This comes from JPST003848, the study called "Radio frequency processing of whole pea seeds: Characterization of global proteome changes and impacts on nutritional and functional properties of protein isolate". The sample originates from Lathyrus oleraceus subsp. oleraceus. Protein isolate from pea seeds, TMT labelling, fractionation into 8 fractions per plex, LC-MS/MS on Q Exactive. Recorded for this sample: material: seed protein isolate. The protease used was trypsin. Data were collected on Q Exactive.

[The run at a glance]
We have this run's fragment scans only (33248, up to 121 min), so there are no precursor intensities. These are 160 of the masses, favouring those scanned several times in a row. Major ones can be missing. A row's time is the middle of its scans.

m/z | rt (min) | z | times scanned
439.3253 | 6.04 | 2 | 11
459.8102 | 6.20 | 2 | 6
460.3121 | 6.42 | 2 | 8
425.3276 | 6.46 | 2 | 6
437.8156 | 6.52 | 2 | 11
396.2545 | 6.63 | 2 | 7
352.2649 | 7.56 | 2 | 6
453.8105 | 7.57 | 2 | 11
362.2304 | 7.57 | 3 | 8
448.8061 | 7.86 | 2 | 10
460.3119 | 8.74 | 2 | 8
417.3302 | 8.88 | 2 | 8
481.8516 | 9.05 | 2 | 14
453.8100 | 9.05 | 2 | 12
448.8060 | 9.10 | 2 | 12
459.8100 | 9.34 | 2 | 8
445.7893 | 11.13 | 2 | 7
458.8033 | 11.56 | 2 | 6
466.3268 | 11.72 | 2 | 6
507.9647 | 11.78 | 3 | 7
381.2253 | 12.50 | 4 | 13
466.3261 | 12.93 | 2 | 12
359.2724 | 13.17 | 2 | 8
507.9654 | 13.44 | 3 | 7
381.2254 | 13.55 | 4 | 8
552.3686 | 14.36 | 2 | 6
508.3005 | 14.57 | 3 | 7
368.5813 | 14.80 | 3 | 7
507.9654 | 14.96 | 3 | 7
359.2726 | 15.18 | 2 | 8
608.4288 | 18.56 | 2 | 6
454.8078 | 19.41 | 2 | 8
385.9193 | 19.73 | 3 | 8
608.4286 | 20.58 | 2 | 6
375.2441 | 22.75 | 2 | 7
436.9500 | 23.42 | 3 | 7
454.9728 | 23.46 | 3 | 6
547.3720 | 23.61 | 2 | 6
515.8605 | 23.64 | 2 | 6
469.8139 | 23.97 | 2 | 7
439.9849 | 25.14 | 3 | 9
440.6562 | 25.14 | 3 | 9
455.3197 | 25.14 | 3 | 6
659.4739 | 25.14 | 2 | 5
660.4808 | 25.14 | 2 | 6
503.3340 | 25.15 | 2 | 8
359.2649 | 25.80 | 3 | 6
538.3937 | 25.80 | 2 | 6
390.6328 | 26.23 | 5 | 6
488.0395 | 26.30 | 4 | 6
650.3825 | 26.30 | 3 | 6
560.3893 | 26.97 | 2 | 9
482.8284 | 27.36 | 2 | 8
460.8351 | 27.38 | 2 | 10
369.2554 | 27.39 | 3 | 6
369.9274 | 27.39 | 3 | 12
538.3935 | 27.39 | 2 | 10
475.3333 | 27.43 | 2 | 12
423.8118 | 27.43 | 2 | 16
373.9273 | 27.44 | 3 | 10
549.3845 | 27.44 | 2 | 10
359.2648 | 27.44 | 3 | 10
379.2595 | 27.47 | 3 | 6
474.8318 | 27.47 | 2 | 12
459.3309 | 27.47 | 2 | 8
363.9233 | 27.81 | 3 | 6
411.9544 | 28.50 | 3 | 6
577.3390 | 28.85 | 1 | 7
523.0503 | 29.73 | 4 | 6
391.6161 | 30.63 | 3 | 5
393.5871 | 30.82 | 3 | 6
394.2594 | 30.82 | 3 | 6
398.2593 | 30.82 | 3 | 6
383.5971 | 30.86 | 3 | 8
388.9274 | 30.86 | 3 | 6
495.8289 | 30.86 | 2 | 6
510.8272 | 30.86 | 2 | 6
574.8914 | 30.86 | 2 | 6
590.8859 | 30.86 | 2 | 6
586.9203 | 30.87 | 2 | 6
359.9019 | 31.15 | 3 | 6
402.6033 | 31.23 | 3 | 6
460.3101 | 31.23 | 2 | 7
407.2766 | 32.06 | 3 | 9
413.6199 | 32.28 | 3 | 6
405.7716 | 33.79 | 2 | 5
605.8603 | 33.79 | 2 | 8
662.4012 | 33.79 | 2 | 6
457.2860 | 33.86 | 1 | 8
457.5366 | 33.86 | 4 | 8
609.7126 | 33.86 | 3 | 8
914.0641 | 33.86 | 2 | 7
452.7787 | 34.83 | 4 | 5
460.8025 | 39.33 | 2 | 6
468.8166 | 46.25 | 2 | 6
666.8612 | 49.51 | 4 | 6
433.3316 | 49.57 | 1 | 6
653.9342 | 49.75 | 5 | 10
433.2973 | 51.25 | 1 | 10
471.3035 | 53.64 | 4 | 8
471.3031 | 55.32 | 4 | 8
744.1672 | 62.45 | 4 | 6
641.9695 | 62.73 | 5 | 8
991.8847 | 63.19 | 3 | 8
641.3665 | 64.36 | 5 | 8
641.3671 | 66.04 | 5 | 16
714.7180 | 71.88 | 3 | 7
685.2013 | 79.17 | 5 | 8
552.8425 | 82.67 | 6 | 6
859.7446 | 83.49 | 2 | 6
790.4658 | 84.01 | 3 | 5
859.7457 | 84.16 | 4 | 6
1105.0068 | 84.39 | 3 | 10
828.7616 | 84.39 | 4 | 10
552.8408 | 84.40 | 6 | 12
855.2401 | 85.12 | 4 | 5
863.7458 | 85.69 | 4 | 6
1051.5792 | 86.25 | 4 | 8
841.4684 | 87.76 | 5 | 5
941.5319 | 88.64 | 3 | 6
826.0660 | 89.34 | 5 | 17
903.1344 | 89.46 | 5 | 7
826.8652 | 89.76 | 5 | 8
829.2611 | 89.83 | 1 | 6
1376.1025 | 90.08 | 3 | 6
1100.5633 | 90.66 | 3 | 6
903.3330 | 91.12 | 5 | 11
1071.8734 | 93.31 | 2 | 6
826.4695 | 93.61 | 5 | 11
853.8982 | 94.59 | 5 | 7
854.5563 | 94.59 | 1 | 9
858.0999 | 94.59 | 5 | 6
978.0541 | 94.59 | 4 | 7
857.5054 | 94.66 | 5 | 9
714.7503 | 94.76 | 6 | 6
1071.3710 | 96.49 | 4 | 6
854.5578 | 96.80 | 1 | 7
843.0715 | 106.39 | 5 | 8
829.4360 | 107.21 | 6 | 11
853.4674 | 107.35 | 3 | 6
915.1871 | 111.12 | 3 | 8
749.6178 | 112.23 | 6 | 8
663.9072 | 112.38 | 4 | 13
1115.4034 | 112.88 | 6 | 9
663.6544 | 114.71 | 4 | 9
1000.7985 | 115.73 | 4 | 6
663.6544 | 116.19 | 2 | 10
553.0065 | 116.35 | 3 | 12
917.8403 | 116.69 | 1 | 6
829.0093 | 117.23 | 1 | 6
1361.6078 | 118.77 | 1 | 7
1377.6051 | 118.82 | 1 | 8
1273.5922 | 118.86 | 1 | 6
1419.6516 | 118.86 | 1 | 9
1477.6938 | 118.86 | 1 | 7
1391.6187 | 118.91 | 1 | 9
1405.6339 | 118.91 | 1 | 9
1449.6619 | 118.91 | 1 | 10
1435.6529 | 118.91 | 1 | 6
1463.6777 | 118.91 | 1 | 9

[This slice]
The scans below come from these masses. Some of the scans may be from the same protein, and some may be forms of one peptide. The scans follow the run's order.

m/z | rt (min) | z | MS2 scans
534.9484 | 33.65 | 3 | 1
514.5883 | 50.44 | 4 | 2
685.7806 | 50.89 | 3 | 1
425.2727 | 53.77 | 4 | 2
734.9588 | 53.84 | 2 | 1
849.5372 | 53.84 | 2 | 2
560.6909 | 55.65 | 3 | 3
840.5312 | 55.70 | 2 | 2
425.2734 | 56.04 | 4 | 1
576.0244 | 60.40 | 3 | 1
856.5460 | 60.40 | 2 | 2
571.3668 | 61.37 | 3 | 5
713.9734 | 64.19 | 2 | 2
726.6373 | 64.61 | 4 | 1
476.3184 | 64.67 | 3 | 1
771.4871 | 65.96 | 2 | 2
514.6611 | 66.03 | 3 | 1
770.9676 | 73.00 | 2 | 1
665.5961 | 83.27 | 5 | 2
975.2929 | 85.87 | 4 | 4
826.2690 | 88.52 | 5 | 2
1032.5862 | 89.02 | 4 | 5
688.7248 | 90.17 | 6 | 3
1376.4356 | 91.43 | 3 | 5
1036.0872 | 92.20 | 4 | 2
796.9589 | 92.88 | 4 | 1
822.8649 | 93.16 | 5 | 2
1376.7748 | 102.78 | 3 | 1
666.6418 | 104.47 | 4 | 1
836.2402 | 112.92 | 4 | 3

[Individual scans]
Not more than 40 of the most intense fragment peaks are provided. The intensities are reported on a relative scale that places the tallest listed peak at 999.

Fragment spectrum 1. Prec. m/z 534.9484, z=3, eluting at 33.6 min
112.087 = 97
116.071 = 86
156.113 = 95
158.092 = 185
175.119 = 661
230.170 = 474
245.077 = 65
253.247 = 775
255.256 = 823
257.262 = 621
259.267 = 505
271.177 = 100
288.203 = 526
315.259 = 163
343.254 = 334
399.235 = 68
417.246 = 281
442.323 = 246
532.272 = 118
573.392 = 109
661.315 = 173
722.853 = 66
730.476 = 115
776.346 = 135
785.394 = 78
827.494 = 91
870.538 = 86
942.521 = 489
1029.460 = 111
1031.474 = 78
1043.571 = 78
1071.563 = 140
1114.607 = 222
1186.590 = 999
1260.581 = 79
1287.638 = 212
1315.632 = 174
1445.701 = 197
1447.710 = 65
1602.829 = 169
Peak labels: {"112.09": "immonium R-NH3", "158.09": "y1-NH3", "175.12": "y1", "230.17": "whole tag", "245.08": "internal DE", "271.18": "y2-NH3", "288.20": "y2", "315.26": "a1", "343.25": "b1", "399.24": "y3-H2O", "417.25": "y3", "442.32": "b2", "532.27": "y4", "661.32": "y5", "776.35": "y6", "827.49": "b5", "942.52": "b6", "1029.46": "y8-H2O", "1043.57": "a7", "1071.56": "b7", "1186.59": "b8", "1260.58": "y10", "1287.64": "a9", "1315.63": "b9", "1602.83": "precursor"}
Candidate peptides:
#1 [+229.1629]-LVNRDDEDELR	0.99
Source protein: Cupin type-1 domain-containing protein (KIW84_050650, A0A9D5AEW2)

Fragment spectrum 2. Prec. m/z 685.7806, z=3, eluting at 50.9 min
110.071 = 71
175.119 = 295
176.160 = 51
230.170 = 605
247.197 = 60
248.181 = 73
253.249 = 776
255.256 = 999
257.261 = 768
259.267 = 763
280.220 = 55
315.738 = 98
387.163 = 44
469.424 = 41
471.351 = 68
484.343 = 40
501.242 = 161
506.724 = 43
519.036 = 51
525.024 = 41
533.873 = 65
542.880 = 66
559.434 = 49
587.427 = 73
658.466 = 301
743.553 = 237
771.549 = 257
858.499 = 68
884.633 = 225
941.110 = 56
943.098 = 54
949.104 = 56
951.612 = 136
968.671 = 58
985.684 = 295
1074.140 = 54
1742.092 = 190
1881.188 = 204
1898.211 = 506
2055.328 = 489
Peak labels: {"175.12": "y1", "230.17": "whole tag", "387.16": "y3-NH3", "484.34": "b5-H2O++", "501.24": "y4", "533.87": "b6-H2O++", "542.88": "b6++", "559.43": "a1", "587.43": "b1", "658.47": "b2", "743.55": "a3", "771.55": "b3", "858.50": "y5", "884.63": "b4", "941.11": "b11++", "985.68": "b5", "2055.33": "precursor"}
Candidate peptides:
#1 [+229.1629]-K[+229.1629]AILTVLK[+229.1629]PNDR	0.99
Source protein: Cupin type-1 domain-containing protein (KIW84_050650, A0A9D5AEW2)

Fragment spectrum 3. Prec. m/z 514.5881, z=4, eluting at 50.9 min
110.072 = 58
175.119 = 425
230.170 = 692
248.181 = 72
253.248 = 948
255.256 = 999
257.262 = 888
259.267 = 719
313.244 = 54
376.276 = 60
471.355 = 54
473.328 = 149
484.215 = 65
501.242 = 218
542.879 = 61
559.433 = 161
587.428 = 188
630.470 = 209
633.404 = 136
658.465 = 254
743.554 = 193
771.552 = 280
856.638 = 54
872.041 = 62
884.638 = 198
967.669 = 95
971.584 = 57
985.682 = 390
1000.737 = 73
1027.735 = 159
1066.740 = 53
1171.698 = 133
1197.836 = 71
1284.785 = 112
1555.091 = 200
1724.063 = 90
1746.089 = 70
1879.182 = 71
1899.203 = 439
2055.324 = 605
The same neutral mass as scan 2, at another charge and at about the same time. Recurring here: scan 2's b1, b2, b3, b4, b5, b6++, y1 and y4.
Peak labels: {"175.12": "y1", "230.17": "whole tag", "484.22": "y4-NH3", "501.24": "y4", "542.88": "b6++", "559.43": "a1", "587.43": "b1", "630.47": "a2", "658.47": "b2", "743.55": "a3", "771.55": "b3", "856.64": "a4", "884.64": "b4", "967.67": "b5-H2O", "971.58": "y6", "985.68": "b5", "1066.74": "b6-H2O", "1171.70": "y8", "1197.84": "b7", "1284.79": "y9", "1555.09": "b8", "2055.32": "precursor"}
Candidate peptides:
#1 [+229.1629]-K[+229.1629]AILTVLK[+229.1629]PNDR	0.99
Source protein: Cupin type-1 domain-containing protein (KIW84_050650, A0A9D5AEW2)

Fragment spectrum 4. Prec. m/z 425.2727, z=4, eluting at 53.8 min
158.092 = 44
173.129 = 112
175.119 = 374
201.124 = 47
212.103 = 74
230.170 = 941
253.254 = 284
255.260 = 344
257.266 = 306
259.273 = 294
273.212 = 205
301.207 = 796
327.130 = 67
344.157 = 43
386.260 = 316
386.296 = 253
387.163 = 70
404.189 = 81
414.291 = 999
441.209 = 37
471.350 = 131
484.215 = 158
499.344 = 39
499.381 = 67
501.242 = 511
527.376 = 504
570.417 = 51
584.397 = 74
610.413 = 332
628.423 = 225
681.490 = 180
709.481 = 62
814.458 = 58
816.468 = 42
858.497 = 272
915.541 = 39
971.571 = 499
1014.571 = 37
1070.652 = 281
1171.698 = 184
Compared with scan 2, this peptide measures about 357.26 Da lighter. Recurring here: scan 2's y1, y4 and y5. Shifted by that mass: scan 2's b2 to 301.21 (b1 here), b3 to 414.29 (b2 here), b4 to 527.38 (b3 here), b5 to 628.42 (b4 here).
Peak labels: {"158.09": "y1-NH3", "173.13": "internal TV-CO", "175.12": "y1", "201.12": "internal TV", "212.10": "internal PN", "230.17": "whole tag", "273.21": "a1", "301.21": "b1", "327.13": "internal PND", "386.30": "a2", "387.16": "y3-NH3", "404.19": "y3", "414.29": "b2", "471.35": "internal LK[+229.1629]", "484.22": "y4-NH3", "499.38": "a3", "501.24": "y4", "527.38": "b3", "570.42": "internal VLK[+229.1629]", "610.41": "b4-H2O", "628.42": "b4", "709.48": "b5-H2O", "858.50": "y5", "1070.65": "y7", "1171.70": "y8"}
Candidate peptides:
#1 [+229.1629]-AILTVLK[+229.1629]PNDR	0.99
Source protein: Cupin type-1 domain-containing protein (KIW84_050650, A0A9D5AEW2)

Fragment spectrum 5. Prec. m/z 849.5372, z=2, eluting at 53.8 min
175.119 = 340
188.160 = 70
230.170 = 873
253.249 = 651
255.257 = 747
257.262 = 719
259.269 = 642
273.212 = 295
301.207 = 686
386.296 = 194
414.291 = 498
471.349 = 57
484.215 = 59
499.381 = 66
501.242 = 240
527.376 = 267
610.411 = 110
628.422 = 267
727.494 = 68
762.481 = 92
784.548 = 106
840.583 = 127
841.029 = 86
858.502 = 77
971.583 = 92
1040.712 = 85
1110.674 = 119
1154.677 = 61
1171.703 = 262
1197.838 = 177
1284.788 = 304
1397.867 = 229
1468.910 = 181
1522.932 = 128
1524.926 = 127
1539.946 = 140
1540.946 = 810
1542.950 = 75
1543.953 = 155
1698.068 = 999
Same neutral mass as scan 4, at another charge and at about the same time. Shared peaks include scan 4's b1, b2, b3, b4, y1, y4, y5 and y8.
Peak labels: {"175.12": "y1", "230.17": "whole tag", "273.21": "a1", "301.21": "b1", "386.30": "a2", "414.29": "b2", "471.35": "internal LK[+229.1629]", "484.22": "y4-NH3", "499.38": "a3", "501.24": "y4", "527.38": "b3", "610.41": "b4-H2O", "628.42": "b4", "727.49": "b5", "762.48": "b10++", "840.58": "b6", "841.03": "precursor-NH3++", "858.50": "y5", "971.58": "y6", "1154.68": "y8-NH3", "1171.70": "y8", "1197.84": "b7", "1284.79": "y9", "1397.87": "y10", "1698.07": "precursor"}
Candidate peptides:
#1 [+229.1629]-AILTVLK[+229.1629]PNDR	0.99
Source protein: Cupin type-1 domain-containing protein (KIW84_050650, A0A9D5AEW2)

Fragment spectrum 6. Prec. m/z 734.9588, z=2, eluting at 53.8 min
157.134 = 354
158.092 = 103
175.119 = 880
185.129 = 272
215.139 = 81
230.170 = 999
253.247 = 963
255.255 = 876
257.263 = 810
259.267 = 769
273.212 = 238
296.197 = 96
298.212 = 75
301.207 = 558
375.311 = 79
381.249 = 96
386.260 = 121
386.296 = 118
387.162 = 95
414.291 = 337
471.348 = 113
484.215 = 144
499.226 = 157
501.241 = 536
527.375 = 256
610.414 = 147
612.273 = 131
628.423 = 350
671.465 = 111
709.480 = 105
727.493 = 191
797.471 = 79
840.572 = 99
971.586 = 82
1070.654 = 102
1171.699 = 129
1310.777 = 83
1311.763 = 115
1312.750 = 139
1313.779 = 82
Compared with scan 5, the neutral mass is about 229.16 Da lighter. Recurring here: that scan's y1, y4, y6 and y8. Shifted by that mass: that scan's b2 to 185.13, b3 to 298.21.
Peak labels: {"157.13": "a2", "158.09": "y1-NH3", "175.12": "y1", "185.13": "b2", "230.17": "whole tag", "298.21": "b3", "381.25": "b4-H2O", "387.16": "y3-NH3", "484.22": "y4-NH3", "501.24": "y4", "671.47": "internal TVLK[+229.1629]", "971.59": "y6", "1070.65": "y7", "1171.70": "y8"}
Candidate peptides:
#1 AILTVLK[+229.1629]PNDR	0.99
Source protein: Cupin type-1 domain-containing protein (KIW84_050650, A0A9D5AEW2)

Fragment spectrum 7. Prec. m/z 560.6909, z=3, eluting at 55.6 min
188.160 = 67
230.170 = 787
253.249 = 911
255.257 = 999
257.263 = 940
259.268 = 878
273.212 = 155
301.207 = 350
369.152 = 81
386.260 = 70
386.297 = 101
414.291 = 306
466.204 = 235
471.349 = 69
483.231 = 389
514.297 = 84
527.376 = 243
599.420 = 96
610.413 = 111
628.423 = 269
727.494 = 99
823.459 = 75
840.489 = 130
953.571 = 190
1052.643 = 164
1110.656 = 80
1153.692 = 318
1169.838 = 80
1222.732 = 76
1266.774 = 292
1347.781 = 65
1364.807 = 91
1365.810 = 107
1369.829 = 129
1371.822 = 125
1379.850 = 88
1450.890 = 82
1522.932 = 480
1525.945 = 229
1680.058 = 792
Against scan 5, the neutral mass is about 18.01 Da lighter. Shared peaks include that scan's b1, b2, b3, b4 and b5. Moved by the same mass: that scan's y4 to 483.23, y5 to 840.49, y6 to 953.57, y8 to 1153.69, y9 to 1266.77.
Peak labels: {"230.17": "whole tag", "273.21": "a1", "301.21": "b1", "369.15": "y3-NH3", "386.30": "a2", "414.29": "b2", "466.20": "y4-NH3", "483.23": "y4", "527.38": "b3", "599.42": "b7++", "610.41": "b4-H2O", "628.42": "b4", "727.49": "b5", "823.46": "y5-NH3", "840.49": "y5", "953.57": "y6", "1052.64": "y7", "1153.69": "y8", "1266.77": "y9", "1379.85": "y10", "1680.06": "precursor"}
Candidate peptides:
#1 [+229.1629]-AILTVLK[+229.1629]PND[-18.0106]R	0.85
Source protein: Cupin type-1 domain-containing protein (KIW84_050650, A0A9D5AEW2)

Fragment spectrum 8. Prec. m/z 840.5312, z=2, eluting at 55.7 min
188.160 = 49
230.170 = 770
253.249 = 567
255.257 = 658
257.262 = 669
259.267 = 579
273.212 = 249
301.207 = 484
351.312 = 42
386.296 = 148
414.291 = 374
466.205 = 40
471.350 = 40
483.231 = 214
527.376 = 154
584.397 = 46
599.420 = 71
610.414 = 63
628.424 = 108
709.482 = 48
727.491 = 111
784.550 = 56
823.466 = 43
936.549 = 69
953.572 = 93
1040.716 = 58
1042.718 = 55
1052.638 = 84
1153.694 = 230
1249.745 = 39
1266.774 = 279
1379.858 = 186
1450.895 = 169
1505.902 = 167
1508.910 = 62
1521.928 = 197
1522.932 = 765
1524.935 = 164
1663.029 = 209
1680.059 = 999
The same neutral mass as scan 7, in a different charge state and at about the same time. The peaks in common include that scan's b5, b7++, y4, y6, y7, y8, y9 and y10.
Peak labels: {"230.17": "whole tag", "273.21": "a1", "301.21": "b1", "386.30": "a2", "414.29": "b2", "466.21": "y4-NH3", "483.23": "y4", "527.38": "b3", "599.42": "b7++", "610.41": "b4-H2O", "628.42": "b4", "709.48": "b5-H2O", "727.49": "b5", "823.47": "y5-NH3", "936.55": "y6-NH3", "953.57": "y6", "1052.64": "y7", "1153.69": "y8", "1249.75": "y9-NH3", "1266.77": "y9", "1379.86": "y10", "1680.06": "precursor"}
Candidate peptides:
#1 [+229.1629]-AILTVLK[+229.1629]PND[-18.0106]R	0.85
Source protein: Cupin type-1 domain-containing protein (KIW84_050650, A0A9D5AEW2)

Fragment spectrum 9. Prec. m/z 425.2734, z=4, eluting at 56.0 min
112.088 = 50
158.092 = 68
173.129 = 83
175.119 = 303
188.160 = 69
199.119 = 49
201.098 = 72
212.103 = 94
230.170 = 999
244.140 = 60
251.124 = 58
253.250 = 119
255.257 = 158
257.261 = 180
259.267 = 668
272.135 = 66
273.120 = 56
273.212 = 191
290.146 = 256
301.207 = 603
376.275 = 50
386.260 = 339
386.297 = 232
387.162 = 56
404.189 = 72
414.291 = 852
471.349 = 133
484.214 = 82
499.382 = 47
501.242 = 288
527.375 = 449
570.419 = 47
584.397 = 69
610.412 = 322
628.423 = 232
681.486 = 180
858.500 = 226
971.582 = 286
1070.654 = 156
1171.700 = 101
The same precursor as scan 4, but 2 min later. Recurring here: scan 4's b3, b4, y1, y3, y4, y5, y7 and y8.
Peak labels: {"112.09": "immonium R-NH3", "158.09": "y1-NH3", "175.12": "y1", "212.10": "internal PN", "230.17": "whole tag", "251.12": "y4++", "272.14": "y2-H2O", "273.12": "y2-NH3", "273.21": "a1", "290.15": "y2", "301.21": "b1", "386.30": "a2", "387.16": "y3-NH3", "404.19": "y3", "414.29": "b2", "471.35": "internal LK[+229.1629]", "484.21": "y4-NH3", "499.38": "a3", "501.24": "y4", "527.38": "b3", "570.42": "internal VLK[+229.1629]", "610.41": "b4-H2O", "628.42": "b4", "858.50": "y5", "971.58": "y6", "1070.65": "y7", "1171.70": "y8"}
Candidate peptides:
#1 [+229.1629]-AILTVLK[+229.1629]PNDR	0.99
Source protein: Cupin type-1 domain-containing protein (KIW84_050650, A0A9D5AEW2)

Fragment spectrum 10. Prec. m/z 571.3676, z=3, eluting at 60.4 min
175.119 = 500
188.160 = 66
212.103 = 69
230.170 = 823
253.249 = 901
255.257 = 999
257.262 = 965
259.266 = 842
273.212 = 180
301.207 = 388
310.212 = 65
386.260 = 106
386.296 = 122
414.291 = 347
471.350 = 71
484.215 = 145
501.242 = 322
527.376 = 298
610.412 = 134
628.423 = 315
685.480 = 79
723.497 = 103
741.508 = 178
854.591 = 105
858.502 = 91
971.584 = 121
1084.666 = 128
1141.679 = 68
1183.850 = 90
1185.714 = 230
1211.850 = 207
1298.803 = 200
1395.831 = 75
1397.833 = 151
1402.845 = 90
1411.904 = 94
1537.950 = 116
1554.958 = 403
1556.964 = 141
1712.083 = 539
Peak labels: none made
Candidate peptides: unknown

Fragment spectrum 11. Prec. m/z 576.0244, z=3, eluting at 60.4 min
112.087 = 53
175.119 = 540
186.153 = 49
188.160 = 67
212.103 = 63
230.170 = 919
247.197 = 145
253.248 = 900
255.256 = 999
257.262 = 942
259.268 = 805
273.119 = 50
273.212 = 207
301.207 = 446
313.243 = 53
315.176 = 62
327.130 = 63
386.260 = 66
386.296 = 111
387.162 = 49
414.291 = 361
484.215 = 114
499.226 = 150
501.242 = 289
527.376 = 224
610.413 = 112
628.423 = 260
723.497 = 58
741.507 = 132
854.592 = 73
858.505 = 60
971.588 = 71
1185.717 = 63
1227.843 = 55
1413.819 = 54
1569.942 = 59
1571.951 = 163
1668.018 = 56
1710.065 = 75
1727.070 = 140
Peak labels: none made
Candidate peptides: no peptide assigned

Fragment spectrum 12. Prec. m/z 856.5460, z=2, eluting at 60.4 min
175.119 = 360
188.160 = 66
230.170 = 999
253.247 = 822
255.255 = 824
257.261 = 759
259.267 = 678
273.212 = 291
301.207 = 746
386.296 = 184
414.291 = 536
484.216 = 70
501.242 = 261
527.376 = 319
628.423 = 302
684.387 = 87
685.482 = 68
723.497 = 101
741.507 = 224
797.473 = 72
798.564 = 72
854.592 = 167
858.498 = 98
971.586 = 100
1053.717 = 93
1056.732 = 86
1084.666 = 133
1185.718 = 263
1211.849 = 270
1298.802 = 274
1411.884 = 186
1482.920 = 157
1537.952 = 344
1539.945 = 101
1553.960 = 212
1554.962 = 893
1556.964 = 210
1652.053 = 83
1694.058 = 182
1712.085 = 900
Peak labels: none made
Candidate peptides: not identified

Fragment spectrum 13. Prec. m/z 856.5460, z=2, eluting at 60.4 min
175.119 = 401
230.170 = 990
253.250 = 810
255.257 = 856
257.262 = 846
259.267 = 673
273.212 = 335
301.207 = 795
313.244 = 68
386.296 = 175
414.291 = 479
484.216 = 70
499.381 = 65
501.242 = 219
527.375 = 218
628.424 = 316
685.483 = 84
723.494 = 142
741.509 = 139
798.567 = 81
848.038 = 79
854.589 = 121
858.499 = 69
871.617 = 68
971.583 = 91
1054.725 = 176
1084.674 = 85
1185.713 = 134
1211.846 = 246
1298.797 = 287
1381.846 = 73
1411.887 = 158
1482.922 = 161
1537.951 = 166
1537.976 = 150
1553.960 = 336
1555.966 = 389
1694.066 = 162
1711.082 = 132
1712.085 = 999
Peak labels: none made
Candidate peptides: no peptide assigned

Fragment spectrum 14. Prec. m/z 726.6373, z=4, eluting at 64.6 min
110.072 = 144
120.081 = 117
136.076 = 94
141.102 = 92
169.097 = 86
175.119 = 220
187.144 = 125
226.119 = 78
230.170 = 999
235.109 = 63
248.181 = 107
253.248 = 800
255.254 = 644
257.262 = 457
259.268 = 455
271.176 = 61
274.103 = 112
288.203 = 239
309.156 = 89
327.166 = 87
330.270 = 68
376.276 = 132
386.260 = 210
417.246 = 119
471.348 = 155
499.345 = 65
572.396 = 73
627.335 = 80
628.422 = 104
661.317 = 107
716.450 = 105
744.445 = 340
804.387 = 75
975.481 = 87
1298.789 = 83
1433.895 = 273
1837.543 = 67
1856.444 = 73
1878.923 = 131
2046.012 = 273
Relative to scan 1, this peptide measures about 1300.70 Da heavier. Shared peaks include scan 1's y1, y2, y3 and y5.
Peak labels: {"136.08": "immonium Y", "175.12": "y1", "226.12": "internal PAG", "230.17": "whole tag", "271.18": "y2-NH3", "274.10": "b3", "288.20": "y2", "327.17": "internal PAGT", "417.25": "y3", "572.40": "internal TIK[+229.1629]", "661.32": "y5", "716.45": "a5", "744.45": "b5", "804.39": "y13++", "975.48": "y17++", "1878.92": "y16"}
Candidate peptides:
#1 GDTIK[+229.1629]LPAGTIAYLVNRDDEDELR	0.90
Source protein: Cupin type-1 domain-containing protein (KIW84_050650, A0A9D5AEW2)

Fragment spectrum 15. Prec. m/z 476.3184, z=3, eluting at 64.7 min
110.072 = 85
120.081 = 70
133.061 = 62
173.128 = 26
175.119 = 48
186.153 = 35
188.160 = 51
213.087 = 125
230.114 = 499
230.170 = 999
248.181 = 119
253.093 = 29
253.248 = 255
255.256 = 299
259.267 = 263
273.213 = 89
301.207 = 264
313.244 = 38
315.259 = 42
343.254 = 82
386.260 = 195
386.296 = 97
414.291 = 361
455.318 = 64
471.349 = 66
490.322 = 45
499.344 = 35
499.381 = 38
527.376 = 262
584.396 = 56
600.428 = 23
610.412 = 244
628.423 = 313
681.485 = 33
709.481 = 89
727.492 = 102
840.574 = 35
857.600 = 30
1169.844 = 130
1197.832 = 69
Against scan 5, this peptide measures about 271.13 Da lighter. Shared peaks include that scan's b1, b2, b3, b4, b5, b6 and b7. Shifted by that mass: scan 5's y4 to 230.11 (y2 here).
Peak labels: {"133.06": "y1", "213.09": "y2-NH3", "230.11": "y2", "230.17": "whole tag", "273.21": "a1", "301.21": "b1", "386.30": "a2", "414.29": "b2", "455.32": "internal K[+229.1629]P", "471.35": "internal LK[+229.1629]", "499.38": "a3", "527.38": "b3", "600.43": "a4", "610.41": "b4-H2O", "628.42": "b4", "709.48": "b5-H2O", "727.49": "b5", "840.57": "b6", "1169.84": "a7", "1197.83": "b7"}
Candidate peptides:
#1 [+229.1629]-AILTVLK[+229.1629]PN	0.99
Source protein: Cupin type-1 domain-containing protein (KIW84_050650, A0A9D5AEW2)

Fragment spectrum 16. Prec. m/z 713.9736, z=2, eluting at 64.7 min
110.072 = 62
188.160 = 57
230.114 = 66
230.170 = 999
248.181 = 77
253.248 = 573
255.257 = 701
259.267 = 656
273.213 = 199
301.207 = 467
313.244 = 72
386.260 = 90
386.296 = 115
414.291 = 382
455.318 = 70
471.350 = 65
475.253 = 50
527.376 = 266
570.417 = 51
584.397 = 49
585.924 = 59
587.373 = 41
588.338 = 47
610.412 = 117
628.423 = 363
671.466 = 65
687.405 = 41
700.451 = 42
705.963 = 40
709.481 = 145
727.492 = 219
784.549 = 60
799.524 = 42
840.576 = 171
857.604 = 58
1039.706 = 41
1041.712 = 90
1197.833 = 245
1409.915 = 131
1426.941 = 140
The same neutral mass as scan 15, at another charge and at about the same time. The peaks in common include that scan's b1, b2, b3, b4, b5, b6, b7 and y2.
Peak labels: {"230.11": "y2", "230.17": "whole tag", "273.21": "a1", "301.21": "b1", "386.30": "a2", "414.29": "b2", "527.38": "b3", "570.42": "internal VLK[+229.1629]", "587.37": "y3", "610.41": "b4-H2O", "628.42": "b4", "671.47": "internal TVLK[+229.1629]", "700.45": "y4", "709.48": "b5-H2O", "727.49": "b5", "799.52": "y5", "840.58": "b6", "1197.83": "b7", "1426.94": "precursor"}
Candidate peptides:
#1 [+229.1629]-AILTVLK[+229.1629]PN	0.99
Source protein: Cupin type-1 domain-containing protein (KIW84_050650, A0A9D5AEW2)

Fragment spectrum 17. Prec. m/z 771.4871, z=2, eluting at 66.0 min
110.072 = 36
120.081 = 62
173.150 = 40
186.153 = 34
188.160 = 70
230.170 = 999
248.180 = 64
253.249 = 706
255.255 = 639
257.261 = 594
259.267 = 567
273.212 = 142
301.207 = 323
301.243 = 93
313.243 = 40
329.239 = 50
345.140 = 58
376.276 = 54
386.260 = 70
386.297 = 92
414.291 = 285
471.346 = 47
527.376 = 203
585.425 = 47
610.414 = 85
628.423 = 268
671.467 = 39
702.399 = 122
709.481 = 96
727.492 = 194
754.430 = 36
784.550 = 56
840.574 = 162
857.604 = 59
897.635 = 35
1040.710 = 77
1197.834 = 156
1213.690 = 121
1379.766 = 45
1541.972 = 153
Against scan 15, the neutral mass is about 115.03 Da heavier. Shared peaks include that scan's b1, b2, b3, b4, b5, b6 and b7. Shifted by that mass: scan 15's y2 to 345.14 (y3 here).
Peak labels: {"230.17": "whole tag", "273.21": "a1", "301.21": "b1", "345.14": "y3", "386.30": "a2", "414.29": "b2", "527.38": "b3", "610.41": "b4-H2O", "628.42": "b4", "671.47": "internal TVLK[+229.1629]", "702.40": "y4", "709.48": "b5-H2O", "727.49": "b5", "840.57": "b6", "1197.83": "b7", "1541.97": "precursor"}
Candidate peptides:
#1 [+229.1629]-AILTVLK[+229.1629]PND	0.99
Source protein: Cupin type-1 domain-containing protein (KIW84_050650, A0A9D5AEW2)

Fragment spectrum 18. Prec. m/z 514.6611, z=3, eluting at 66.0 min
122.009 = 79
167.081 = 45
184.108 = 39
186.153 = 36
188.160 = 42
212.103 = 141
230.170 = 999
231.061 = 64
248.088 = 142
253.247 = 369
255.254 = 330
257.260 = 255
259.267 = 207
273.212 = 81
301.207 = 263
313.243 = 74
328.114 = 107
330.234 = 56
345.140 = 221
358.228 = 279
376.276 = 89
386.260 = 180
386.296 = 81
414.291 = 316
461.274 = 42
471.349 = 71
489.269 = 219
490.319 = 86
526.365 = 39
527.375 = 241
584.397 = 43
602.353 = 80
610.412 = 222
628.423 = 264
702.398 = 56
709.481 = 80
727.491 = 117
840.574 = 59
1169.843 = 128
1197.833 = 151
Same neutral mass as scan 17, at another charge and at about the same time. Shared peaks include scan 17's b2, b3, b4, b5, b6, b7, y3 and y4.
Peak labels: {"230.17": "whole tag", "231.06": "y2-NH3", "248.09": "y2", "273.21": "a1", "301.21": "b1", "328.11": "y3-NH3", "345.14": "y3", "386.30": "a2", "414.29": "b2", "527.38": "b3", "610.41": "b4-H2O", "628.42": "b4", "702.40": "y4", "709.48": "b5-H2O", "727.49": "b5", "840.57": "b6", "1169.84": "a7", "1197.83": "b7"}
Candidate peptides:
#1 [+229.1629]-AILTVLK[+229.1629]PND	0.99
Source protein: Cupin type-1 domain-containing protein (KIW84_050650, A0A9D5AEW2)

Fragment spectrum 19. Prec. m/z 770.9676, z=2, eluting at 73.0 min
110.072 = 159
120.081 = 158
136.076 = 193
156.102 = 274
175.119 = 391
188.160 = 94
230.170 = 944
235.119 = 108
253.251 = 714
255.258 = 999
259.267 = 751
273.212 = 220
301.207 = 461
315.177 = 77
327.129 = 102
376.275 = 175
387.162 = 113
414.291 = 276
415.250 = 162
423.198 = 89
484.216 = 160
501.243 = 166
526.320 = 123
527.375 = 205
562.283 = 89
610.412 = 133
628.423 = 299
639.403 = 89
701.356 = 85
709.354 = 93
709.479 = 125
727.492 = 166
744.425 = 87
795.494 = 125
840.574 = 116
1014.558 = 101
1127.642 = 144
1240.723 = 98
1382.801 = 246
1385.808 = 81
Against scan 5, the neutral mass is about 157.14 Da lighter. The peaks in common include that scan's b1, b2, b3, b4, b5, b6, y1 and y4. Moved by the same mass: that scan's y5 to 701.36, y8 to 1014.56, y9 to 1127.64, y10 to 1240.72.
Peak labels: {"175.12": "y1", "230.17": "whole tag", "273.21": "a1", "301.21": "b1", "327.13": "internal PND", "387.16": "y3-NH3", "414.29": "b2", "484.22": "y4-NH3", "501.24": "y4", "527.38": "b3", "610.41": "b4-H2O", "628.42": "b4", "701.36": "y5", "709.48": "b5-H2O", "727.49": "b5", "840.57": "b6", "1014.56": "y8", "1127.64": "y9", "1240.72": "y10"}
Candidate peptides:
#1 [+229.1629]-AILTVLK[+72.0211]PNDR	0.75
Source protein: Cupin type-1 domain-containing protein (KIW84_050650, A0A9D5AEW2), if the peptide is right

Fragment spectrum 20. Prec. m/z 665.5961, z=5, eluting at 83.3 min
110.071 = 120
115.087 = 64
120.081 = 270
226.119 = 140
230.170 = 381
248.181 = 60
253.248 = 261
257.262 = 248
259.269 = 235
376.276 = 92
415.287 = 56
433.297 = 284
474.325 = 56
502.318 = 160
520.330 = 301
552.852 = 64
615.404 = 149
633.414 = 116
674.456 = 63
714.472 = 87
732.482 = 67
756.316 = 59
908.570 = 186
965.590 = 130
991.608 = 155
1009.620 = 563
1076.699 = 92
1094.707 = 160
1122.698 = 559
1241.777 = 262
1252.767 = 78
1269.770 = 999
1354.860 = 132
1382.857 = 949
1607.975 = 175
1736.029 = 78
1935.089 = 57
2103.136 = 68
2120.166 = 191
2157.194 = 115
Peak labels: none made
Candidate peptides: not identified

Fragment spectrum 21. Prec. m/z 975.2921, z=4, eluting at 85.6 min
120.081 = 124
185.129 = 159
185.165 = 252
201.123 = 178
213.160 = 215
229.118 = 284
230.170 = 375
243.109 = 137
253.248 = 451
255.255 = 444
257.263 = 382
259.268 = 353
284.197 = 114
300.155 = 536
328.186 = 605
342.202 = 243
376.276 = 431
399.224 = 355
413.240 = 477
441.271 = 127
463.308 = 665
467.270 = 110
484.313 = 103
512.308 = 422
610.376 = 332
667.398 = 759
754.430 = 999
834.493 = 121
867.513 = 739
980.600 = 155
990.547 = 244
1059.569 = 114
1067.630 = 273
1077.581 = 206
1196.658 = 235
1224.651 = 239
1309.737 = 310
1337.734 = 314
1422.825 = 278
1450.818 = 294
Peak labels: {"120.08": "immonium F", "185.13": "internal LA", "185.17": "a2", "201.12": "internal LS", "213.16": "b2", "229.12": "internal LD", "230.17": "whole tag", "243.11": "internal NQ", "300.16": "internal DLA", "328.19": "b3", "342.20": "internal LDL", "376.28": "y1", "413.24": "internal LDLA", "441.27": "b4", "463.31": "y2", "467.27": "internal PVNR", "484.31": "a5", "512.31": "b5", "610.38": "y3", "667.40": "y4", "754.43": "y5", "867.51": "y6", "980.60": "y7", "1059.57": "y27+++", "1067.63": "y8"}
Candidate peptides:
#1 VLDLAIPVNRPGQIQSFLLSGNQNQQSILSGFSK[+229.1629]	0.45
#2 VLDLAIPVNRPGQLQSFLLSGNQNQQSILSGFSK[+229.1629]	0.45
Mass alone cannot separate the I and L versions.
Source protein: Cupin type-1 domain-containing protein (KIW84_050650, A0A9D5AEW2)

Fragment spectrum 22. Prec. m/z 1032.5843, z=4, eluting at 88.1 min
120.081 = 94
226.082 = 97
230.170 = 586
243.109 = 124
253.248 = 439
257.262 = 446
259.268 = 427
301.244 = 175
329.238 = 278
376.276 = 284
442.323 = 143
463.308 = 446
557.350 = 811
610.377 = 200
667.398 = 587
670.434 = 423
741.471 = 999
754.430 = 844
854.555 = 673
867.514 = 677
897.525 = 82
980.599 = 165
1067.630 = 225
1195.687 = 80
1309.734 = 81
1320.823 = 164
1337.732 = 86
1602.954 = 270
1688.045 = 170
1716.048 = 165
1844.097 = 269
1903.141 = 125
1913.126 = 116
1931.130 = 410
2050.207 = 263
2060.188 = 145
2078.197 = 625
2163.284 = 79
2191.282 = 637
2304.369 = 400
Peak labels: {"120.08": "immonium F", "230.17": "whole tag", "243.11": "internal NQ", "301.24": "a1", "329.24": "b1", "376.28": "y1", "442.32": "b2", "463.31": "y2", "557.35": "b3", "610.38": "y3", "667.40": "y4", "670.43": "b4", "741.47": "b5", "754.43": "y5", "854.56": "b6", "867.51": "y6", "980.60": "y7", "1067.63": "y8", "1195.69": "y9", "1320.82": "b10", "1602.95": "b13", "1688.05": "a14", "1716.05": "b14", "1844.10": "b15", "1903.14": "a16", "1913.13": "b16-H2O", "1931.13": "b16", "2050.21": "a17", "2060.19": "b17-H2O", "2078.20": "b17", "2163.28": "a18", "2191.28": "b18", "2304.37": "b19"}
Candidate peptides:
#1 [+229.1629]-VLDLAIPVNRPGQIQSFLLSGNQNQQSILSGFSK[+229.1629]	0.50
#2 [+229.1629]-VLDLAIPVNRPGQLQSFLLSGNQNQQSILSGFSK[+229.1629]	0.50
Mass alone cannot separate the I and L versions.
Source protein: Cupin type-1 domain-containing protein (KIW84_050650, A0A9D5AEW2)

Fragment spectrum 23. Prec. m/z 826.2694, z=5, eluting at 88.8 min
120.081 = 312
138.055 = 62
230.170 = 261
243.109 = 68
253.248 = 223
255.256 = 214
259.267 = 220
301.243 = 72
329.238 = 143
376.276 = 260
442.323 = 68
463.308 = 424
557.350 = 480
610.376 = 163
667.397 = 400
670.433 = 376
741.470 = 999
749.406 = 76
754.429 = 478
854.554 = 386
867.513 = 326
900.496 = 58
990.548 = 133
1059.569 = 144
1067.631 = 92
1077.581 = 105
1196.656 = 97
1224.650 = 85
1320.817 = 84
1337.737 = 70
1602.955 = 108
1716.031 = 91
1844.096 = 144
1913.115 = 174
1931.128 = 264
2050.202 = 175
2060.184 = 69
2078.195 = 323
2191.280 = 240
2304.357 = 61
Peak labels: {"120.08": "immonium F", "230.17": "whole tag", "243.11": "internal NQ", "301.24": "a1", "329.24": "b1", "376.28": "y1", "442.32": "b2", "463.31": "y2", "557.35": "b3", "610.38": "y3", "667.40": "y4", "670.43": "b4", "741.47": "b5", "754.43": "y5", "854.55": "b6", "867.51": "y6", "1059.57": "y27+++", "1067.63": "y8", "1320.82": "b10", "1602.96": "b13", "1716.03": "b14", "1844.10": "b15", "1913.12": "b16-H2O", "1931.13": "b16", "2050.20": "a17", "2060.18": "b17-H2O", "2078.20": "b17", "2191.28": "b18", "2304.36": "b19"}
Candidate peptides:
#1 [+229.1629]-VLDLAIPVNRPGQIQSFLLSGNQNQQSILSGFSK[+229.1629]	0.50
#2 [+229.1629]-VLDLAIPVNRPGQLQSFLLSGNQNQQSILSGFSK[+229.1629]	0.50
Mass alone cannot separate the I and L versions.
Source protein: Cupin type-1 domain-containing protein (KIW84_050650, A0A9D5AEW2)

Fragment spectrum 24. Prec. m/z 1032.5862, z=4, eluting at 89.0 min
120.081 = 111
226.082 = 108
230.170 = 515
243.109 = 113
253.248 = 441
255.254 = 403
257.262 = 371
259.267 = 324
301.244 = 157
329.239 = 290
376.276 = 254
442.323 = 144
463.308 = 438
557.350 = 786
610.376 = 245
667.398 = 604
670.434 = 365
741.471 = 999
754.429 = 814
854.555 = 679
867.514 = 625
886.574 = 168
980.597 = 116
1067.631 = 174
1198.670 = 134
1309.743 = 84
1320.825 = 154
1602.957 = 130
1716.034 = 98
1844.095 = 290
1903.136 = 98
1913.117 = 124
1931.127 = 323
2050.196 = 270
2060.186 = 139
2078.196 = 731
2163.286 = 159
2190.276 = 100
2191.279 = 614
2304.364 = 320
Peak labels: {"120.08": "immonium F", "230.17": "whole tag", "243.11": "internal NQ", "301.24": "a1", "329.24": "b1", "376.28": "y1", "442.32": "b2", "463.31": "y2", "557.35": "b3", "610.38": "y3", "667.40": "y4", "670.43": "b4", "741.47": "b5", "754.43": "y5", "854.56": "b6", "867.51": "y6", "980.60": "y7", "1067.63": "y8", "1320.83": "b10", "1602.96": "b13", "1716.03": "b14", "1844.10": "b15", "1903.14": "a16", "1913.12": "b16-H2O", "1931.13": "b16", "2050.20": "a17", "2060.19": "b17-H2O", "2078.20": "b17", "2163.29": "a18", "2191.28": "b18", "2304.36": "b19"}
Candidate peptides:
#1 [+229.1629]-VLDLAIPVNRPGQIQSFLLSGNQNQQSILSGFSK[+229.1629]	0.50
#2 [+229.1629]-VLDLAIPVNRPGQLQSFLLSGNQNQQSILSGFSK[+229.1629]	0.50
Mass alone cannot separate the I and L versions.
Source protein: Cupin type-1 domain-containing protein (KIW84_050650, A0A9D5AEW2)

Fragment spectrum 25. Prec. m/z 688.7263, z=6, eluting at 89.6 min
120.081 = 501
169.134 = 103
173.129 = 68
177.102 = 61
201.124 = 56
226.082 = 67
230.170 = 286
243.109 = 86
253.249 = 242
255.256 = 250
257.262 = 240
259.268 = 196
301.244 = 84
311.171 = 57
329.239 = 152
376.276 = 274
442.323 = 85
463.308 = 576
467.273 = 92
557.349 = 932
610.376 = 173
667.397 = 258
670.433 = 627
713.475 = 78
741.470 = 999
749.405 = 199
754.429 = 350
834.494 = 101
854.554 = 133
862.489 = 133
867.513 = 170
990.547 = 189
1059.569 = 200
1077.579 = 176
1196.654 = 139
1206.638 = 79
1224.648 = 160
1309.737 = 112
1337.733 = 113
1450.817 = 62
Peak labels: {"120.08": "immonium F", "173.13": "internal LS-CO", "201.12": "internal LS", "230.17": "whole tag", "243.11": "internal NQ", "301.24": "a1", "311.17": "internal PVN", "329.24": "b1", "376.28": "y1", "442.32": "b2", "463.31": "y2", "467.27": "internal PVNR", "557.35": "b3", "610.38": "y3", "667.40": "y4", "670.43": "b4", "713.48": "a5", "741.47": "b5", "754.43": "y5", "854.55": "b6", "867.51": "y6", "1059.57": "y27+++", "1206.64": "y20++"}
Candidate peptides:
#1 [+229.1629]-VLDLAIPVNRPGQIQSFLLSGNQNQQSILSGFSK[+229.1629]	0.45
#2 [+229.1629]-VLDLAIPVNRPGQLQSFLLSGNQNQQSILSGFSK[+229.1629]	0.45
Mass alone cannot separate the I and L versions.
Source protein: Cupin type-1 domain-containing protein (KIW84_050650, A0A9D5AEW2)

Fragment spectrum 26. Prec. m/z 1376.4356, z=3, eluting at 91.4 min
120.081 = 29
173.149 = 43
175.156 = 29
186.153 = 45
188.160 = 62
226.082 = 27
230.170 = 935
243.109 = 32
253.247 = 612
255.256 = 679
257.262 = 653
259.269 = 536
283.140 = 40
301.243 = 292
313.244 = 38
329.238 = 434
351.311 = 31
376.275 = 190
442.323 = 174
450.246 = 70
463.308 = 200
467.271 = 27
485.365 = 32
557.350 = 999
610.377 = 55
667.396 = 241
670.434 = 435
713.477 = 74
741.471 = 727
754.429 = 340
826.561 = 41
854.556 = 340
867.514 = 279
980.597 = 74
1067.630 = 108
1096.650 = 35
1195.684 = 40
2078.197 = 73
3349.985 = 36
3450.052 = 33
Peak labels: {"120.08": "immonium F", "230.17": "whole tag", "243.11": "internal NQ", "283.14": "internal PGQ", "301.24": "a1", "329.24": "b1", "376.28": "y1", "442.32": "b2", "463.31": "y2", "467.27": "internal PVNR", "557.35": "b3", "610.38": "y3", "667.40": "y4", "670.43": "b4", "713.48": "a5", "741.47": "b5", "754.43": "y5", "826.56": "a6", "854.56": "b6", "867.51": "y6", "980.60": "y7", "1067.63": "y8", "1195.68": "y9", "2078.20": "b17"}
Candidate peptides:
#1 [+229.1629]-VLDLAIPVNRPGQIQSFLLSGNQNQQSILSGFSK[+229.1629]	0.45
#2 [+229.1629]-VLDLAIPVNRPGQLQSFLLSGNQNQQSILSGFSK[+229.1629]	0.45
Mass alone cannot separate the I and L versions.
Source protein: Cupin type-1 domain-containing protein (KIW84_050650, A0A9D5AEW2)

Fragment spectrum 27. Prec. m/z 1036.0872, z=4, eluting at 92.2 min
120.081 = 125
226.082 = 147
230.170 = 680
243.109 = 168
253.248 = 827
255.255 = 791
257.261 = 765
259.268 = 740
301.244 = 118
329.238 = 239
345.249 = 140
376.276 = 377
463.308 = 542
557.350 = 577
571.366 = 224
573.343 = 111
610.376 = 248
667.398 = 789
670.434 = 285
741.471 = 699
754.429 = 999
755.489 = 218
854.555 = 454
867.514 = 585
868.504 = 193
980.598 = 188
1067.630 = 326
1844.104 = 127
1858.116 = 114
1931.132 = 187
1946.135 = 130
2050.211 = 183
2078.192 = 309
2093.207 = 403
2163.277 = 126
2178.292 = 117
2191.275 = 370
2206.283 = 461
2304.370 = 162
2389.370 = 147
Peak labels: none made
Candidate peptides: no reliable match

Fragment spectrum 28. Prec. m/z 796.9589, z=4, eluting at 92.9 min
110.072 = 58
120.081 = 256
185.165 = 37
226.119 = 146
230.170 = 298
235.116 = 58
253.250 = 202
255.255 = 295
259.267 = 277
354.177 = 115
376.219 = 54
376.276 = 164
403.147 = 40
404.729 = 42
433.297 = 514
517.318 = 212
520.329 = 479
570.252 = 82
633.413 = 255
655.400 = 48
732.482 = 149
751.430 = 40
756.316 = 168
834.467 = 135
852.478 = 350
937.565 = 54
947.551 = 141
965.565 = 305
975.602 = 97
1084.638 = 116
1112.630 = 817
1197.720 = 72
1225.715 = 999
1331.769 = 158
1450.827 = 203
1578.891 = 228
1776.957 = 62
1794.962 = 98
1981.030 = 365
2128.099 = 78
Peak labels: {"110.07": "immonium H", "120.08": "immonium F", "226.12": "internal PQ", "230.17": "whole tag", "354.18": "internal PQQ", "376.22": "b4++", "376.28": "y1", "403.15": "internal TDAD", "433.30": "y2", "517.32": "b2", "520.33": "y3", "570.25": "internal PQQTD", "633.41": "y4", "732.48": "y5", "751.43": "b4", "834.47": "b5-H2O", "852.48": "b5", "937.57": "a6", "947.55": "b6-H2O", "965.57": "b6", "1084.64": "a7", "1112.63": "b7", "1197.72": "a8", "1225.72": "b8", "1450.83": "b10", "1578.89": "b11", "1776.96": "b13-H2O", "1794.96": "b13", "1981.03": "b15", "2128.10": "b16"}
Candidate peptides:
#1 [+229.1629]-SK[+72.0211]PHTIFLPQQTDADFILVVLSGK[+229.1629]	0.75
Source protein: Cupin type-1 domain-containing protein (KIW84_050650, A0A9D5AEW2), if the peptide is right

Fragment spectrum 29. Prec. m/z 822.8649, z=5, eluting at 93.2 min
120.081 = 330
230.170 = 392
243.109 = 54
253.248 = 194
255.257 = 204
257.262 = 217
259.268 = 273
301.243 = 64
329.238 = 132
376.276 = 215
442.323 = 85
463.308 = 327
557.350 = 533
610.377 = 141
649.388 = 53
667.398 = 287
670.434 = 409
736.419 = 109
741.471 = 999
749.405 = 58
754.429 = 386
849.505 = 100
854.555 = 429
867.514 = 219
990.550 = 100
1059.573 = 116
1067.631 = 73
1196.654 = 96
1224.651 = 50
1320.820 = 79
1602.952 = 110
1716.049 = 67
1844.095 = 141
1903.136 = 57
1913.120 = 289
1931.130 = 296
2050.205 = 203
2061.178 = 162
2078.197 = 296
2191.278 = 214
Peak labels: none made
Candidate peptides: unidentified

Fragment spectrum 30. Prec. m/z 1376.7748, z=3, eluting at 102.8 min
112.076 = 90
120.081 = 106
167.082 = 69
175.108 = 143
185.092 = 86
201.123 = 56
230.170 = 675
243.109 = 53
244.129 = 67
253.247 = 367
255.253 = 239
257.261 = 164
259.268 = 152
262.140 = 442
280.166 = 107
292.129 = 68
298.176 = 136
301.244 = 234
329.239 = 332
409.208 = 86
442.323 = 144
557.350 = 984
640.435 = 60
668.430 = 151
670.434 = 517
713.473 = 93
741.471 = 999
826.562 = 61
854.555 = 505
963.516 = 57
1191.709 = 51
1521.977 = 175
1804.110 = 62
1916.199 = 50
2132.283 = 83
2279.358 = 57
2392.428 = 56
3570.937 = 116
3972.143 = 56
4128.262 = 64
Peak labels: {"120.08": "immonium F", "201.12": "internal LS", "230.17": "whole tag", "243.11": "internal NQ", "292.13": "internal SGF", "301.24": "a1", "329.24": "b1", "442.32": "b2", "557.35": "b3", "670.43": "b4", "713.47": "a5", "741.47": "b5", "826.56": "a6", "854.56": "b6", "3570.94": "y31"}
Candidate peptides:
#1 [+229.1629]-VLDLAIPVNRPGQIQSFLLSGNQNQQSILSGFSK[+229.1629] as its M+1 isotope	0.40
Source protein: Cupin type-1 domain-containing protein (KIW84_050650, A0A9D5AEW2), if the peptide is right

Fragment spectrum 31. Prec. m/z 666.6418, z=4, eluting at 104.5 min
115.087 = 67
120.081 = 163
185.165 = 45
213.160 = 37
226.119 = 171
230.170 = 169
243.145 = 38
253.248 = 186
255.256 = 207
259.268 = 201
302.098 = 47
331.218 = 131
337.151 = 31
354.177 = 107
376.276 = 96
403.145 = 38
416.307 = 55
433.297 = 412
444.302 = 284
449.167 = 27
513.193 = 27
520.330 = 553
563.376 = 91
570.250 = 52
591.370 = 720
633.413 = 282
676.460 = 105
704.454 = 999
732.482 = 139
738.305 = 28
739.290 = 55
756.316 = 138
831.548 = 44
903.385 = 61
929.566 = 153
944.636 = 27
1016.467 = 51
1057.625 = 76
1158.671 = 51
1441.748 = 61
Peak labels: {"120.08": "immonium F", "185.17": "internal LV-CO", "213.16": "internal LV", "226.12": "internal PQ", "230.17": "whole tag", "302.10": "internal DAD", "331.22": "b1", "354.18": "internal PQQ", "376.28": "y1", "403.15": "internal TDAD", "416.31": "a2", "433.30": "y2", "444.30": "b2", "449.17": "internal DADF", "520.33": "y3", "563.38": "a3", "570.25": "internal PQQTD", "591.37": "b3", "633.41": "y4", "676.46": "a4", "704.45": "b4", "732.48": "y5", "831.55": "y6", "929.57": "b6", "944.64": "y7", "1057.63": "b7", "1158.67": "b8", "1441.75": "b11-H2O"}
Candidate peptides:
#1 [+229.1629]-TIFLPQQTDADFILVVLSGK[+229.1629]	0.99
Source protein: Cupin type-1 domain-containing protein (KIW84_050650, A0A9D5AEW2)

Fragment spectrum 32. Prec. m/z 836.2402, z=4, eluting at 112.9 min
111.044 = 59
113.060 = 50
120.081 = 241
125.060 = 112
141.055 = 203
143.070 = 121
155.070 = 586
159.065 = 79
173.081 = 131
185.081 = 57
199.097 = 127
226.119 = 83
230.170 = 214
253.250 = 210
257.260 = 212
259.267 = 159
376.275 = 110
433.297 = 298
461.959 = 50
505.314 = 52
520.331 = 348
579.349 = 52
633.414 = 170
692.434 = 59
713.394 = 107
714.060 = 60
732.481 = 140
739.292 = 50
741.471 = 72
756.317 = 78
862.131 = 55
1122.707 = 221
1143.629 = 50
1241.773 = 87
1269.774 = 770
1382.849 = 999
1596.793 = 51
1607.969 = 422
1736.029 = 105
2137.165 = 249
Relative to scan 31, this peptide measures about 678.39 Da heavier. Recurring here: that scan's y1, y2, y3, y4 and y5. Moved by the same mass: that scan's b2 to 1122.71 (b6 here), b3 to 1269.77 (b7 here), b4 to 1382.85 (b8 here), b6 to 1607.97 (b10 here), b7 to 1736.03 (b11 here).
Peak labels: {"120.08": "immonium F", "226.12": "internal PQ", "230.17": "whole tag", "376.28": "y1", "433.30": "y2", "505.31": "b5++", "520.33": "y3", "579.35": "b11+++", "633.41": "y4", "713.39": "b15+++", "732.48": "y5", "1122.71": "b6", "1241.77": "a7", "1269.77": "b7", "1382.85": "b8", "1607.97": "b10", "1736.03": "b11"}
Candidate peptides:
#1 [+229.1629]-SK[+229.1629]PHTIFLPQQTDADFILVVLSGK[+229.1629]	0.99
Source protein: Cupin type-1 domain-containing protein (KIW84_050650, A0A9D5AEW2)

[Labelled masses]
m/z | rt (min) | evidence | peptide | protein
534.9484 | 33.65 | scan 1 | [+229.1629]-LVNRDDEDELR | Cupin type-1 domain-containing protein (A0A9D5AEW2)
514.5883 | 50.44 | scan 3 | [+229.1629]-K[+229.1629]AILTVLK[+229.1629]PNDR | Cupin type-1 domain-containing protein (A0A9D5AEW2)
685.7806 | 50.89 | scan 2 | [+229.1629]-K[+229.1629]AILTVLK[+229.1629]PNDR | Cupin type-1 domain-containing protein (A0A9D5AEW2)
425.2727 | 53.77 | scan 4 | [+229.1629]-AILTVLK[+229.1629]PNDR | Cupin type-1 domain-containing protein (A0A9D5AEW2)
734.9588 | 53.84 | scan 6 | AILTVLK[+229.1629]PNDR | Cupin type-1 domain-containing protein (A0A9D5AEW2)
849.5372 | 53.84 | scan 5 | [+229.1629]-AILTVLK[+229.1629]PNDR | Cupin type-1 domain-containing protein (A0A9D5AEW2)
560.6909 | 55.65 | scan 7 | [+229.1629]-AILTVLK[+229.1629]PND[-18.0106]R | Cupin type-1 domain-containing protein (A0A9D5AEW2)
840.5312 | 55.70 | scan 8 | [+229.1629]-AILTVLK[+229.1629]PND[-18.0106]R | Cupin type-1 domain-containing protein (A0A9D5AEW2)
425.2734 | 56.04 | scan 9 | [+229.1629]-AILTVLK[+229.1629]PNDR | Cupin type-1 domain-containing protein (A0A9D5AEW2)
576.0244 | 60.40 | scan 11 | no label | -
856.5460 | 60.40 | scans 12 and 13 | no label | -
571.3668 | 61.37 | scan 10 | no label | -
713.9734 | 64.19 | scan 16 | [+229.1629]-AILTVLK[+229.1629]PN | Cupin type-1 domain-containing protein (A0A9D5AEW2)
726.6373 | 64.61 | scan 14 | GDTIK[+229.1629]LPAGTIAYLVNRDDEDELR | Cupin type-1 domain-containing protein (A0A9D5AEW2)
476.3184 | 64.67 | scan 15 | [+229.1629]-AILTVLK[+229.1629]PN | Cupin type-1 domain-containing protein (A0A9D5AEW2)
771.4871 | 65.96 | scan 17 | [+229.1629]-AILTVLK[+229.1629]PND | Cupin type-1 domain-containing protein (A0A9D5AEW2)
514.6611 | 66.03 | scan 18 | [+229.1629]-AILTVLK[+229.1629]PND | Cupin type-1 domain-containing protein (A0A9D5AEW2)
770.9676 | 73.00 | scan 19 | [+229.1629]-AILTVLK[+72.0211]PNDR (uncertain) | Cupin type-1 domain-containing protein (A0A9D5AEW2), if the peptide is right
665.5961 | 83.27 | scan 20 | no label | -
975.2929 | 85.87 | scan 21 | VLDLAIPVNRPGQIQSFLLSGNQNQQSILSGFSK[+229.1629] (I or L uncertain) | Cupin type-1 domain-containing protein (A0A9D5AEW2)
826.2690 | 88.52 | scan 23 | [+229.1629]-VLDLAIPVNRPGQIQSFLLSGNQNQQSILSGFSK[+229.1629] (I or L uncertain) | Cupin type-1 domain-containing protein (A0A9D5AEW2)
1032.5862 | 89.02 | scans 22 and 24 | [+229.1629]-VLDLAIPVNRPGQIQSFLLSGNQNQQSILSGFSK[+229.1629] (I or L uncertain) | Cupin type-1 domain-containing protein (A0A9D5AEW2)
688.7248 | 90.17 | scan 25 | [+229.1629]-VLDLAIPVNRPGQIQSFLLSGNQNQQSILSGFSK[+229.1629] (I or L uncertain) | Cupin type-1 domain-containing protein (A0A9D5AEW2)
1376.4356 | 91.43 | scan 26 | [+229.1629]-VLDLAIPVNRPGQIQSFLLSGNQNQQSILSGFSK[+229.1629] (I or L uncertain) | Cupin type-1 domain-containing protein (A0A9D5AEW2)
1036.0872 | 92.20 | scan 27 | no label | -
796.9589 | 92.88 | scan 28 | [+229.1629]-SK[+72.0211]PHTIFLPQQTDADFILVVLSGK[+229.1629] (uncertain) | Cupin type-1 domain-containing protein (A0A9D5AEW2), if the peptide is right
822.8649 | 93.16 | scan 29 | no label | -
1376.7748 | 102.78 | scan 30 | [+229.1629]-VLDLAIPVNRPGQIQSFLLSGNQNQQSILSGFSK[+229.1629] as its M+1 isotope (only a guess) | Cupin type-1 domain-containing protein (A0A9D5AEW2), if the peptide is right
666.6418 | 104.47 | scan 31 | [+229.1629]-TIFLPQQTDADFILVVLSGK[+229.1629] | Cupin type-1 domain-containing protein (A0A9D5AEW2)
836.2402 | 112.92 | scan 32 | [+229.1629]-SK[+229.1629]PHTIFLPQQTDADFILVVLSGK[+229.1629] | Cupin type-1 domain-containing protein (A0A9D5AEW2)

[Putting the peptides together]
- Scans 1, 2, 3, 4, 5, 6, 7, 8, 9, 14, 15, 16, 17, 18, 21, 22, 23, 24, 25, 26, 31 and 32: 9 peptides of Cupin type-1 domain-containing protein (KIW84_050650, A0A9D5AEW2). These scans cover residues 80-114 and 122-179 of its 463 residues. Scans 19, 28 and 30 may belong here too.